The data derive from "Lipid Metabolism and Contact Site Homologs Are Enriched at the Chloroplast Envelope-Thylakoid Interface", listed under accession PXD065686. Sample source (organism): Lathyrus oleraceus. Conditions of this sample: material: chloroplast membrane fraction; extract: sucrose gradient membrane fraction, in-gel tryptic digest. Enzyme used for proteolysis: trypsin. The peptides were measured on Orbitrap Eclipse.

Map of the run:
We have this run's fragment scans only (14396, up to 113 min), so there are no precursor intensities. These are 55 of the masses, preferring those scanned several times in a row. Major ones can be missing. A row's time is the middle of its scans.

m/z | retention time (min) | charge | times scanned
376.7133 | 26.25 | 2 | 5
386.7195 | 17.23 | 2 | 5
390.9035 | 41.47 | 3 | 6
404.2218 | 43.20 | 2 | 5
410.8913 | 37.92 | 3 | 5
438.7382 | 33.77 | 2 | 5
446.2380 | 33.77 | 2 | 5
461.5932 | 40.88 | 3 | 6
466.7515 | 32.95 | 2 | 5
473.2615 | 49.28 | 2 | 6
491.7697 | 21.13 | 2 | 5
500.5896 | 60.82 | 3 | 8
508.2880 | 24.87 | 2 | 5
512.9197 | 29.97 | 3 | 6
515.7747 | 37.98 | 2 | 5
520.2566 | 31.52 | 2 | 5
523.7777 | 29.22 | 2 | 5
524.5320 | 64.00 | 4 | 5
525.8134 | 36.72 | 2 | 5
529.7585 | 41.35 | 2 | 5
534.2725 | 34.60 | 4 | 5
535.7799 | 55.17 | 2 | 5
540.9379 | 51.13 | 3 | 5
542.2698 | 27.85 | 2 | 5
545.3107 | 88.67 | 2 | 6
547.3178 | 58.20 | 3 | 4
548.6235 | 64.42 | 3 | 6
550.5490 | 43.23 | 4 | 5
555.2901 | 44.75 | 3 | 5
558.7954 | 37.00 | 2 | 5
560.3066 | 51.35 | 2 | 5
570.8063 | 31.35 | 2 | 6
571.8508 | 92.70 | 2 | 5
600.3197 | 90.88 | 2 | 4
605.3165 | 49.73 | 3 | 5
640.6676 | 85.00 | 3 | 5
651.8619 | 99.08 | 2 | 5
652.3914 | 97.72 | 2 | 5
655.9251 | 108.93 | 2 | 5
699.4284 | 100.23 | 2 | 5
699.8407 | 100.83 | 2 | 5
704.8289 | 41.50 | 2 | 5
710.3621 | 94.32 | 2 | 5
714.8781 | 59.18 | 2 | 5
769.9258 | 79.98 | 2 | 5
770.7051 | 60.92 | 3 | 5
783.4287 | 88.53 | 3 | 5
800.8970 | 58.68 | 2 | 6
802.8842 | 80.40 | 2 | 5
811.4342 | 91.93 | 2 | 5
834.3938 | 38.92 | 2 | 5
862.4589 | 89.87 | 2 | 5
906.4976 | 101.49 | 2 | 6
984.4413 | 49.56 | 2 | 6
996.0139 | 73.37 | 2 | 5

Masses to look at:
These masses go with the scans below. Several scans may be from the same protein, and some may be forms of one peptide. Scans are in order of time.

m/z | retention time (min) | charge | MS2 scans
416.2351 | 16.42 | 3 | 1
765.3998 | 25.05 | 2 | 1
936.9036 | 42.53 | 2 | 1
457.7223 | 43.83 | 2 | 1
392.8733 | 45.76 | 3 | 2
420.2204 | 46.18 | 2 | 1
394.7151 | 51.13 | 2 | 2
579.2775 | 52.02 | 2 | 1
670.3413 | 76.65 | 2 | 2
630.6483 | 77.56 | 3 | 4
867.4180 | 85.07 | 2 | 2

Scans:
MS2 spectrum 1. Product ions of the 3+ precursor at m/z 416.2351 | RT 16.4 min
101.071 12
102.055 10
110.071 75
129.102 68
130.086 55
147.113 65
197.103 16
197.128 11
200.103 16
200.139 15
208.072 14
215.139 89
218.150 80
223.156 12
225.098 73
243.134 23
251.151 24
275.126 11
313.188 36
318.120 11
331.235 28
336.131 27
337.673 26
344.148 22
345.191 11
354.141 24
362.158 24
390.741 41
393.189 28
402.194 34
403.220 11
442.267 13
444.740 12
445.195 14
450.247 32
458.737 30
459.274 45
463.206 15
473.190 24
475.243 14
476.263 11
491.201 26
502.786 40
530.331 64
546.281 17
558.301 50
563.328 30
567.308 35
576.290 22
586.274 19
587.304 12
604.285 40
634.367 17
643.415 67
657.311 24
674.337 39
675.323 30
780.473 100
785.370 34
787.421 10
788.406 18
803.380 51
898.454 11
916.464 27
Interpreted peaks: 147.113 -> y(1)+ +K; 218.150 -> y(2)+ +A; 331.235 -> y(3)+ +I; 530.331 -> y(5)+ +AQ; 643.415 -> y(6)+ +L; 780.473 -> y(7)+ +H; 390.741 -> y(7)++; 459.274 -> y(8)++ +H; 502.786 -> y(9)++ +S; 567.308 -> y(10)++ +E; 243.134 -> b(2)+ +LE; 604.285 -> b(5)+ +SHH; 788.406 -> b(7)+ +LA; 916.464 -> b(8)+ +Q; 458.737 -> b(8)++; 129.102 -> y(1)-H2O+; 130.086 -> y(1)-NH3+; 200.139 -> y(2)-H2O+; 442.267 -> y(4)-NH3+; 558.301 -> y(10)-H2O++; 586.274 -> b(5)-H2O+; 898.454 -> b(8)-H2O+; 215.139 -> a(2)+; 576.290 -> a(5)+; 197.103 -> int(SH-CO); 200.103 -> int(AQ); 223.156 -> int(HL-CO); 225.098 -> int(SH); 251.151 -> int(HL); 275.126 -> int(HH); 313.188 -> int(LAQ); 336.131 -> int(ESH-H2O); 344.148 -> int(SHH-H2O); 354.141 -> int(ESH); 362.158 -> int(SHH); 450.247 -> int(HLAQ); 475.243 -> int(SHHL); 491.201 -> int(ESHH); 101.071 -> imm Q; 102.055 -> imm E; 110.071 -> imm H
First choice: LESHHLAQIAK
Confidence in the match: 99%
Not ruled out: -
Source protein: ATP synthase delta chain, chloroplastic (ATPD, Q02758)

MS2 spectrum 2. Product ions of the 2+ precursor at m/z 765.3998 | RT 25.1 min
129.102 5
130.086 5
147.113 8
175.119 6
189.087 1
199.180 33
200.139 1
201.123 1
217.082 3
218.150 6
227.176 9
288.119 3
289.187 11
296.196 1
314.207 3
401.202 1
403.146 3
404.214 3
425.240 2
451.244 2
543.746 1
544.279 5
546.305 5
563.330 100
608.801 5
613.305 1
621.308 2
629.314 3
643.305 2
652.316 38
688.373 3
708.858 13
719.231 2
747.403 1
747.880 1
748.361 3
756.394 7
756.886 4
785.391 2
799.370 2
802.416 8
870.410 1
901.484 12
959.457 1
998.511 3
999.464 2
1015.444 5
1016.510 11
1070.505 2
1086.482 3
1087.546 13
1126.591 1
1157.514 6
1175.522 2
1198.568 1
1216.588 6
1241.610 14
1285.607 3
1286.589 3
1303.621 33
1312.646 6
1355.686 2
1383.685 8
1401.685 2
Interpreted peaks: 147.113 -> y(1)+ +K; 218.150 -> y(2)+ +A; 289.187 -> y(3)+ +A; 404.214 -> y(4)+ +D; 688.373 -> y(6)+ +RQ; 802.416 -> y(7)+ +N; 901.484 -> y(8)+ +V; 451.244 -> y(8)++; 1016.510 -> y(9)+ +D; 1087.546 -> y(10)+ +A; 544.279 -> y(10)++; 1216.588 -> y(11)+ +E; 608.801 -> y(11)++; 1303.621 -> y(12)+ +S; 652.316 -> y(12)++; 708.858 -> y(13)++ +I; 227.176 -> b(2)+ +LI; 314.207 -> b(3)+ +S; 629.314 -> b(6)+ +EAD; 1126.591 -> b(10)+; 1241.610 -> b(11)+ +D; 621.308 -> b(11)++; 1312.646 -> b(12)+ +A; 1383.685 -> b(13)+ +A; 129.102 -> y(1)-H2O+; 130.086 -> y(1)-NH3+; 200.139 -> y(2)-H2O+; 201.123 -> y(2)-NH3+; 785.391 -> y(7)-NH3+; 1285.607 -> y(12)-H2O+; 1286.589 -> y(12)-NH3+; 643.305 -> y(12)-H2O++; 296.196 -> b(3)-H2O+; 425.240 -> b(4)-H2O+; 199.180 -> a(2)+; 1355.686 -> a(13)+; 756.394 -> prec-H2O++; 756.886 -> prec-NH3++; 189.087 -> int(SE-CO); 217.082 -> int(SE); 288.119 -> int(SEA); 401.202 -> int(ISEA); 403.146 -> int(SEAD)
First choice: LISEADVNRQDAAK
Confidence in the match: 99%
Not ruled out: -
Source protein: Ftsh-like protease (ftsh11, Q6A167)

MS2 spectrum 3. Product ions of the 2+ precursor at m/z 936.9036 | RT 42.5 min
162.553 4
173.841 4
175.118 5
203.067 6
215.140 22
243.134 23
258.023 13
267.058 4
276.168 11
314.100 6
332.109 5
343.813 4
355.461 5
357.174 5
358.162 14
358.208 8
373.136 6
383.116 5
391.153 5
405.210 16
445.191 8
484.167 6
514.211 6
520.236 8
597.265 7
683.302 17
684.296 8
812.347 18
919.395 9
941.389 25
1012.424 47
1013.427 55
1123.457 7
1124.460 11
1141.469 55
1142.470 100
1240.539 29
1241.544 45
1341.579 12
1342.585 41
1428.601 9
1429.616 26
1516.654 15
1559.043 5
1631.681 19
Interpreted peaks: 175.118 -> y(1)+ +R; 276.168 -> y(2)+ +T; 405.210 -> y(3)+ +E; 520.236 -> y(4)+ +D; 683.302 -> y(5)+ +Y; 812.347 -> y(6)+ +E; 941.389 -> y(7)+ +E; 1012.424 -> y(8)+ +A; 1141.469 -> y(9)+ +E; 1240.539 -> y(10)+ +V; 1341.579 -> y(11)+ +T; 1428.601 -> y(12)+ +S; 243.134 -> b(2)+ +IE; 358.162 -> b(3)+ +D; 445.191 -> b(4)+ +S; 1123.457 -> y(9)-H2O+; 514.211 -> b(5)-H2O+; 215.140 -> a(2)+; 203.067 -> int(DS); 314.100 -> int(EDS-H2O); 332.109 -> int(EDS); 1013.427 -> y(8)+ isotope
First choice: IEDSSTVEAEEYDETR
Confidence in the match: 99%
Not ruled out: -
Source protein: AIG1-type G domain-containing protein (KIW84_014572, A0A9D5GZA4)

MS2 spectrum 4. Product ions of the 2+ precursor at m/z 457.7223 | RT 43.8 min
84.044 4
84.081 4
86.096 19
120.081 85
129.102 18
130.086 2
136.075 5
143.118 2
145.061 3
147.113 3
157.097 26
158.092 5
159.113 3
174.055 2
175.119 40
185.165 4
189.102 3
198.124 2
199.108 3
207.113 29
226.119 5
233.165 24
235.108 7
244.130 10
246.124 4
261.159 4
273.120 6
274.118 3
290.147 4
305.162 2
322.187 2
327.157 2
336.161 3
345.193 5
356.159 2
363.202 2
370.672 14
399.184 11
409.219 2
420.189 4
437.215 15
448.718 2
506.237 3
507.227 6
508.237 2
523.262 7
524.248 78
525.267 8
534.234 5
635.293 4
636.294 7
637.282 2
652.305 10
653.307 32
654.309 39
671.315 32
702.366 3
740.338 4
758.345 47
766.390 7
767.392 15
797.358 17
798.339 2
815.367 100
Interpreted peaks: 175.119 -> y(1)+ +R; 290.147 -> y(2)+ +D; 437.215 -> y(3)+ +F; 524.248 -> y(4)+ +S; 671.315 -> y(5)+ +F; 336.161 -> y(5)++; 758.345 -> y(6)+ +S; 815.367 -> y(7)+ +G; 157.097 -> b(2)+ +VG; 244.130 -> b(3)+ +S; 158.092 -> y(1)-NH3+; 273.120 -> y(2)-NH3+; 420.189 -> y(3)-NH3+; 506.237 -> y(4)-H2O+; 653.307 -> y(5)-H2O+; 327.157 -> y(5)-H2O++; 370.672 -> y(6)-H2O++; 797.358 -> y(7)-H2O+; 798.339 -> y(7)-NH3+; 399.184 -> y(7)-H2O++; 226.119 -> b(3)-H2O+; 129.102 -> a(2)+; 448.718 -> prec-H2O++; 145.061 -> int(GS); 207.113 -> int(SF-CO); 235.108 -> int(SF); 120.081 -> imm F
First choice: VGSFSFDR
Confidence in the match: 99%
Not ruled out: -
Source protein: AIG1-type G domain-containing protein (KIW84_014572, A0A9D5GZA4)

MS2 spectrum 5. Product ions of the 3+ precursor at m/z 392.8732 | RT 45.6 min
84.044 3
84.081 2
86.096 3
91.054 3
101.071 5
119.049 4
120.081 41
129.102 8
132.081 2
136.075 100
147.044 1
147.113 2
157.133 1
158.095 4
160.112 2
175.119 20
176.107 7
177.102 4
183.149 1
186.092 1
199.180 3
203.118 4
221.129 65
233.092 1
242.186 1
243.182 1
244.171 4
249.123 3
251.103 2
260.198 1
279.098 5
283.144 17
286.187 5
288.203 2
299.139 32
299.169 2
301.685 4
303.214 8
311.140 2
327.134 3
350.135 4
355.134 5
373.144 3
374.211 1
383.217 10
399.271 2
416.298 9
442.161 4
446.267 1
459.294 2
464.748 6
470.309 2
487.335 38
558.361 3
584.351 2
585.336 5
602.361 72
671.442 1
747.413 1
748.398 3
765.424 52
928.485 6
Interpreted peaks: 175.119 -> y(1)+ +R; 303.214 -> y(2)+ +K; 416.298 -> y(3)+ +L; 487.335 -> y(4)+ +A; 244.171 -> y(4)++; 602.361 -> y(5)+ +D; 301.685 -> y(5)++; 765.424 -> y(6)+ +Y; 383.217 -> y(6)++; 928.485 -> y(7)+ +Y; 464.748 -> y(7)++; 249.123 -> b(2)+ +TF; 286.187 -> y(2)-NH3+; 399.271 -> y(3)-NH3+; 470.309 -> y(4)-NH3+; 584.351 -> y(5)-H2O+; 585.336 -> y(5)-NH3+; 747.413 -> y(6)-H2O+; 748.398 -> y(6)-NH3+; 374.211 -> y(6)-H2O++; 221.129 -> a(2)+; 242.186 -> int(LK); 251.103 -> int(YD-CO); 279.098 -> int(YD); 283.144 -> int(FY-CO); 299.139 -> int(YY-CO); 311.140 -> int(FY); 327.134 -> int(YY); 350.135 -> int(YDA); 442.161 -> int(YYD); 84.081 -> imm K-NH3; 86.096 -> imm L/I; 120.081 -> imm F; 136.075 -> imm Y
First choice: TFYYDALKR
Confidence in the match: 99%
Not ruled out: -
Source protein: Magnesium-protoporphyrin IX methyltransferase C-terminal domain-containing protein (KIW84_071032, A0A9D4VH96)

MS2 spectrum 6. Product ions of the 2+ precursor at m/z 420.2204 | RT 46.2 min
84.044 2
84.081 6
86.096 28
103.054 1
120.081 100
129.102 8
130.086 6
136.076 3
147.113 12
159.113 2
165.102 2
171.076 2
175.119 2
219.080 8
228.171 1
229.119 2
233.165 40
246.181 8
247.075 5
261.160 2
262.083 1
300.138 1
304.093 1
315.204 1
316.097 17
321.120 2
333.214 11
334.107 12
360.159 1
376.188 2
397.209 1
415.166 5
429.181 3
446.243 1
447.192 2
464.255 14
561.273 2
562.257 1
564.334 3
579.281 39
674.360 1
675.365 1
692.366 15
Interpreted peaks: 147.113 -> y(1)+ +K; 246.181 -> y(2)+ +V; 333.214 -> y(3)+ +S; 464.255 -> y(4)+ +M; 579.281 -> y(5)+ +D; 692.366 -> y(6)+ +I; 261.160 -> b(2)+ +FI; 376.188 -> b(3)+ +D; 129.102 -> y(1)-H2O+; 130.086 -> y(1)-NH3+; 228.171 -> y(2)-H2O+; 315.204 -> y(3)-H2O+; 446.243 -> y(4)-H2O+; 561.273 -> y(5)-H2O+; 562.257 -> y(5)-NH3+; 674.360 -> y(6)-H2O+; 233.165 -> a(2)+; 219.080 -> int(MS); 229.119 -> int(ID); 247.075 -> int(DM); 316.097 -> int(DMS-H2O); 334.107 -> int(DMS); 360.159 -> int(IDM); 447.192 -> int(IDMS); 84.081 -> imm K-NH3; 86.096 -> imm L/I; 120.081 -> imm F
First choice: FIDMSVK
Confidence in the match: 99%
Not ruled out: -
Source protein: ATP synthase delta chain, chloroplastic (ATPD, Q02758)

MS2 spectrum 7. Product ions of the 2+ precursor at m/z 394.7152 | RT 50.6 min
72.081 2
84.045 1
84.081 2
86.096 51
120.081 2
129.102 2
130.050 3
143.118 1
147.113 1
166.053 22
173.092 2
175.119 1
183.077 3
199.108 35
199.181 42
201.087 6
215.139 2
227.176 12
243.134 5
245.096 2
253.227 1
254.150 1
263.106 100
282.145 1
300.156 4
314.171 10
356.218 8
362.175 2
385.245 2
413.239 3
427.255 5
Interpreted peaks: 166.053 -> y(1)+ +M(+15.99); 263.106 -> y(2)+ +P; 362.175 -> y(3)+ +V; 227.176 -> b(2)+ +LI; 356.218 -> b(3)+ +E; 427.255 -> b(4)+ +A; 199.108 -> y(2)-CH4SO+; 245.096 -> y(2)-H2O+; 199.181 -> a(2)+; 173.092 -> int(EA-CO); 183.077 -> int(EA-H2O); 201.087 -> int(EA); 215.139 -> int(IE-CO); 243.134 -> int(IE); 282.145 -> int(EAV-H2O); 300.156 -> int(EAV); 314.171 -> int(IEA); 413.239 -> int(IEAV); 72.081 -> imm V; 84.045 -> imm E-H2O; 86.096 -> imm L/I
First choice: LIEAVPM(+15.99)
Confidence in the match: 99%
Not ruled out: -
Source protein: Magnesium-protoporphyrin IX methyltransferase C-terminal domain-containing protein (KIW84_071032, A0A9D4VH96)

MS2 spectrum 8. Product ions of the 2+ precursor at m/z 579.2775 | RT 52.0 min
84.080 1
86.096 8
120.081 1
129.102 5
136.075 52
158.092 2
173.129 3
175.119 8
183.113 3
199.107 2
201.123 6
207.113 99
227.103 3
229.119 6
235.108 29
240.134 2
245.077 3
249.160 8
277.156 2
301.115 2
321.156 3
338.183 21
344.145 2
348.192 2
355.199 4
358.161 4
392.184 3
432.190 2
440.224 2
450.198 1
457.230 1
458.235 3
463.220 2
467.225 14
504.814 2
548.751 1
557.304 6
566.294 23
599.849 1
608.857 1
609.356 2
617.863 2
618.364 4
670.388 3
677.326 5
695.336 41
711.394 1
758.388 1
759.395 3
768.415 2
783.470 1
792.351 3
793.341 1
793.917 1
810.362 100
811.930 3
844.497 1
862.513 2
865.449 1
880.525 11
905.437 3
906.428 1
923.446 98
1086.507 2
Interpreted peaks: 175.119 -> y(1)+ +R; 338.183 -> y(2)+ +Y; 467.225 -> y(3)+ +E; 566.294 -> y(4)+ +V; 695.336 -> y(5)+ +E; 810.362 -> y(6)+ +D; 923.446 -> y(7)+ +L; 1086.507 -> y(8)+ +Y; 235.108 -> b(2)+ +AY; 348.192 -> b(3)+ +L; 463.220 -> b(4)+ +D; 158.092 -> y(1)-NH3+; 321.156 -> y(2)-NH3+; 450.198 -> y(3)-NH3+; 677.326 -> y(5)-H2O+; 792.351 -> y(6)-H2O+; 793.341 -> y(6)-NH3+; 905.437 -> y(7)-H2O+; 906.428 -> y(7)-NH3+; 207.113 -> a(2)+; 201.123 -> int(LD-CO); 229.119 -> int(LD); 245.077 -> int(DE); 249.160 -> int(YL-CO); 277.156 -> int(YL); 344.145 -> int(DEV); 358.161 -> int(LDE); 392.184 -> int(YLD); 457.230 -> int(LDEV); 86.096 -> imm L/I; 136.075 -> imm Y
First choice: AYLDEVEYR
Confidence in the match: 99%
Not ruled out: -
Source protein: AIG1-type G domain-containing protein (KIW84_014572, A0A9D5GZA4)

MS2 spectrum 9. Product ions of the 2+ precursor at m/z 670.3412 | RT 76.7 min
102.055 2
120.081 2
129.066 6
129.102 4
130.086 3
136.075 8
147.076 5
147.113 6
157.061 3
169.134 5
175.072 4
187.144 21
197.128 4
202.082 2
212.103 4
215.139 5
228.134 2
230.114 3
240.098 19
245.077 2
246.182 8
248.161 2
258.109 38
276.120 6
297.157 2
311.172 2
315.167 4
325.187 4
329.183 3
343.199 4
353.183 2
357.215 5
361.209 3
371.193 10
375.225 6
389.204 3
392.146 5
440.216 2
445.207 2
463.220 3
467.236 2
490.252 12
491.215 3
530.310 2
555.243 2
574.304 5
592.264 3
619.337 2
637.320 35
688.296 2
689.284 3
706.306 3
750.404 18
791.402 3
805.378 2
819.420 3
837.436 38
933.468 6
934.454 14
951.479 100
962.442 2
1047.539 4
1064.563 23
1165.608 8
Interpreted peaks: 147.113 -> y(1)+ +K; 246.182 -> y(2)+ +V; 375.225 -> y(3)+ +E; 490.252 -> y(4)+ +D; 637.320 -> y(5)+ +F; 750.404 -> y(6)+ +I; 837.436 -> y(7)+ +S; 951.479 -> y(8)+ +N; 1064.563 -> y(9)+ +I; 1165.608 -> y(10)+ +T; 175.072 -> b(2)+ +SS; 276.120 -> b(3)+ +T; 389.204 -> b(4)+ +I; 129.102 -> y(1)-H2O+; 130.086 -> y(1)-NH3+; 357.215 -> y(3)-H2O+; 819.420 -> y(7)-H2O+; 933.468 -> y(8)-H2O+; 934.454 -> y(8)-NH3+; 467.236 -> y(8)-H2O++; 1047.539 -> y(9)-NH3+; 574.304 -> y(10)-H2O++; 157.061 -> b(2)-H2O+; 258.109 -> b(3)-H2O+; 371.193 -> b(4)-H2O+; 147.076 -> a(2)+; 361.209 -> a(4)+; 187.144 -> int(TI-CO); 197.128 -> int(TI-H2O); 202.082 -> int(NS); 215.139 -> int(TI); 228.134 -> int(IN); 245.077 -> int(DE); 297.157 -> int(INS-H2O); 311.172 -> int(TIN-H2O); 315.167 -> int(INS); 329.183 -> int(TIN); 392.146 -> int(FDE); 463.220 -> int(SIFD); 491.215 -> int(FDEV); 102.055 -> imm E; 120.081 -> imm F
First choice: SSTINSIFDEVK
Confidence in the match: 99%
Not ruled out: -
Source protein: AIG1-type G domain-containing protein (KIW84_014572, A0A9D5GZA4)

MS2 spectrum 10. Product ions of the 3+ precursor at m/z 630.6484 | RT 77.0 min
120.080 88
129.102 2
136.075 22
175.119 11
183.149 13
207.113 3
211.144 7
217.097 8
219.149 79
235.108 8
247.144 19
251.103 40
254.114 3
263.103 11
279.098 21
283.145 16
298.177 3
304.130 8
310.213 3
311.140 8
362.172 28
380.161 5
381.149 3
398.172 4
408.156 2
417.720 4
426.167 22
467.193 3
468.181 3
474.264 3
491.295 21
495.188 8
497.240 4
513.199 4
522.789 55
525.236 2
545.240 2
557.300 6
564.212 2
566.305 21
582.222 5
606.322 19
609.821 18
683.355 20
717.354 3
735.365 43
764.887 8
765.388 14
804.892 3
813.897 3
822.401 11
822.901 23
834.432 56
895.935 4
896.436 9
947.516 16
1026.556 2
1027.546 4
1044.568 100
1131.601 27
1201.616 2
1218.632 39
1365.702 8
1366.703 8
Interpreted peaks: 175.119 -> y(1)+ +R; 491.295 -> y(4)+ +STK; 606.322 -> y(5)+ +D; 735.365 -> y(6)+ +E; 834.432 -> y(7)+ +V; 417.720 -> y(7)++; 947.516 -> y(8)+ +I; 474.264 -> y(8)++; 1044.568 -> y(9)+ +P; 522.789 -> y(9)++; 1131.601 -> y(10)+ +S; 566.305 -> y(10)++; 1218.632 -> y(11)+ +S; 609.821 -> y(11)++; 1365.702 -> y(12)+ +F; 683.355 -> y(12)++; 764.887 -> y(13)++ +Y; 822.401 -> y(14)++ +D; 895.935 -> y(15)++ +F; 247.144 -> b(2)+ +VF; 362.172 -> b(3)+ +D; 525.236 -> b(4)+ +Y; 717.354 -> y(6)-H2O+; 1026.556 -> y(9)-H2O+; 1027.546 -> y(9)-NH3+; 557.300 -> y(10)-H2O++; 1201.616 -> y(11)-NH3+; 219.149 -> a(2)+; 497.240 -> a(4)+; 183.149 -> int(PI-CO); 207.113 -> int(FS-CO); 211.144 -> int(PI); 217.097 -> int(FS-H2O); 235.108 -> int(FS); 251.103 -> int(DY-CO); 263.103 -> int(FD); 279.098 -> int(DY); 283.145 -> int(YF-CO); 298.177 -> int(SPI); 310.213 -> int(PIV); 311.140 -> int(YF); 380.161 -> int(YFS-H2O); 398.172 -> int(YFS); 426.167 -> int(FDY); 513.199 -> int(DYFS); 120.080 -> imm F; 136.075 -> imm Y; 765.388 -> y(13)++ isotope; 1366.703 -> y(12)+ isotope
First choice: VFDYFSSPIVEDSTKR
Confidence in the match: 99%
Not ruled out: -
Source protein: ATP synthase delta chain, chloroplastic (ATPD, Q02758)

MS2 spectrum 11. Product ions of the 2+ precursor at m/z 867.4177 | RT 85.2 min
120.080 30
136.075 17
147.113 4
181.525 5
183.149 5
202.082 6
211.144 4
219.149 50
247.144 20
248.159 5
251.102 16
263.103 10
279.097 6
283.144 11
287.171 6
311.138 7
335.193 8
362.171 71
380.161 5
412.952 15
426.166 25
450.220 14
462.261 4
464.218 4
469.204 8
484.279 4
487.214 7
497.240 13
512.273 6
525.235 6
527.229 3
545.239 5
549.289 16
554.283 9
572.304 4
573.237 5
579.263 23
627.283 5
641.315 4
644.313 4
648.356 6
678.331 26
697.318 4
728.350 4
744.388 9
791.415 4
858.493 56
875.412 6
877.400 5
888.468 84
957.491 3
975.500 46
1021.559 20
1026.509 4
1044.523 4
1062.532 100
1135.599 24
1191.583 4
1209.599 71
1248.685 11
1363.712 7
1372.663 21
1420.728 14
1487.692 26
Relative to scan 10, this peptide measures about 156.10 Da lighter. Shared peaks include that scan's b(2)+, b(3)+ and b(4)+. Moved by the same mass: scan 10's y(4)+ to 335.193 (y(3)+ here), y(5)+ to 450.220 (y(4)+ here), y(6)+ to 579.263 (y(5)+ here), y(7)+ to 678.331 (y(6)+ here), y(8)+ to 791.415 (y(7)+ here).
Interpreted peaks: 147.113 -> y(1)+ +K; 248.159 -> y(2)+ +T; 335.193 -> y(3)+ +S; 450.220 -> y(4)+ +D; 579.263 -> y(5)+ +E; 678.331 -> y(6)+ +V; 791.415 -> y(7)+ +I; 888.468 -> y(8)+ +P; 975.500 -> y(9)+ +S; 1062.532 -> y(10)+ +S; 1209.599 -> y(11)+ +F; 1372.663 -> y(12)+ +Y; 1487.692 -> y(13)+ +D; 247.144 -> b(2)+ +VF; 362.171 -> b(3)+ +D; 525.235 -> b(4)+ +Y; 957.491 -> y(9)-H2O+; 1044.523 -> y(10)-H2O+; 1191.583 -> y(11)-H2O+; 219.149 -> a(2)+; 497.240 -> a(4)+; 183.149 -> int(PI-CO); 211.144 -> int(PI); 251.102 -> int(DY-CO); 263.103 -> int(FD); 279.097 -> int(DY); 283.144 -> int(YF-CO); 311.138 -> int(YF); 426.166 -> int(FDY); 554.283 -> int(PIVED); 573.237 -> int(FDYF); 641.315 -> int(PIVEDS); 120.080 -> imm F; 136.075 -> imm Y
First choice: VFDYFSSPIVEDSTK
Confidence in the match: 99%
Not ruled out: -
Source protein: ATP synthase delta chain, chloroplastic (ATPD, Q02758)
Probable co-eluting peptide: SGGLGDLNYPLVSDVTK (2+), giving 202.082 -> b(3)+; 487.214 -> b(6)+; 549.289 -> y(5)+; 648.356 -> y(6)+; 858.493 -> y(8)+; 877.400 -> b(9)+; 1021.559 -> y(9)+; 1135.599 -> y(10)+; 1248.685 -> y(11)+; 1363.712 -> y(12)+; 1420.728 -> y(13)+

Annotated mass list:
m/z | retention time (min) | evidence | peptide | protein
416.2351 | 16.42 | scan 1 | LESHHLAQIAK | ATPD
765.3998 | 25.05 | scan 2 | LISEADVNRQDAAK | ftsh11
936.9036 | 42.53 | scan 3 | IEDSSTVEAEEYDETR | AIG1-type G domain-containing protein (A0A9D5GZA4)
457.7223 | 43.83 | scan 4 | VGSFSFDR | AIG1-type G domain-containing protein (A0A9D5GZA4)
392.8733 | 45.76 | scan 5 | TFYYDALKR | Magnesium-protoporphyrin IX methyltransferase C-terminal domain-containing protein (A0A9D4VH96)
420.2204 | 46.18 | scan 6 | FIDMSVK | ATPD
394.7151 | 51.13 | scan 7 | LIEAVPM(+15.99) | Magnesium-protoporphyrin IX methyltransferase C-terminal domain-containing protein (A0A9D4VH96)
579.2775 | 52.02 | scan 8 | AYLDEVEYR | AIG1-type G domain-containing protein (A0A9D5GZA4)
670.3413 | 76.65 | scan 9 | SSTINSIFDEVK | AIG1-type G domain-containing protein (A0A9D5GZA4)
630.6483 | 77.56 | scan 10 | VFDYFSSPIVEDSTKR | ATPD
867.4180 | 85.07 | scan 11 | VFDYFSSPIVEDSTK | ATPD

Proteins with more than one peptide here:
- Scans 1, 6, 10 and 11: 4 peptides of ATP synthase delta chain, chloroplastic (ATPD, Q02758). These scans cover residues 105-120, 180-190 and 226-232 of its 251 residues.
- Scans 3, 4, 8 and 9: 4 peptides of AIG1-type G domain-containing protein (KIW84_014572, A0A9D5GZA4). These scans cover residues 735-750, 797-804, 837-848 and 1127-1135 of its 1455 residues.
- Scans 5 and 7: 2 peptides of Magnesium-protoporphyrin IX methyltransferase C-terminal domain-containing protein (KIW84_071032, A0A9D4VH96). These scans cover residues 257-265 and 313-319 of its 319 residues.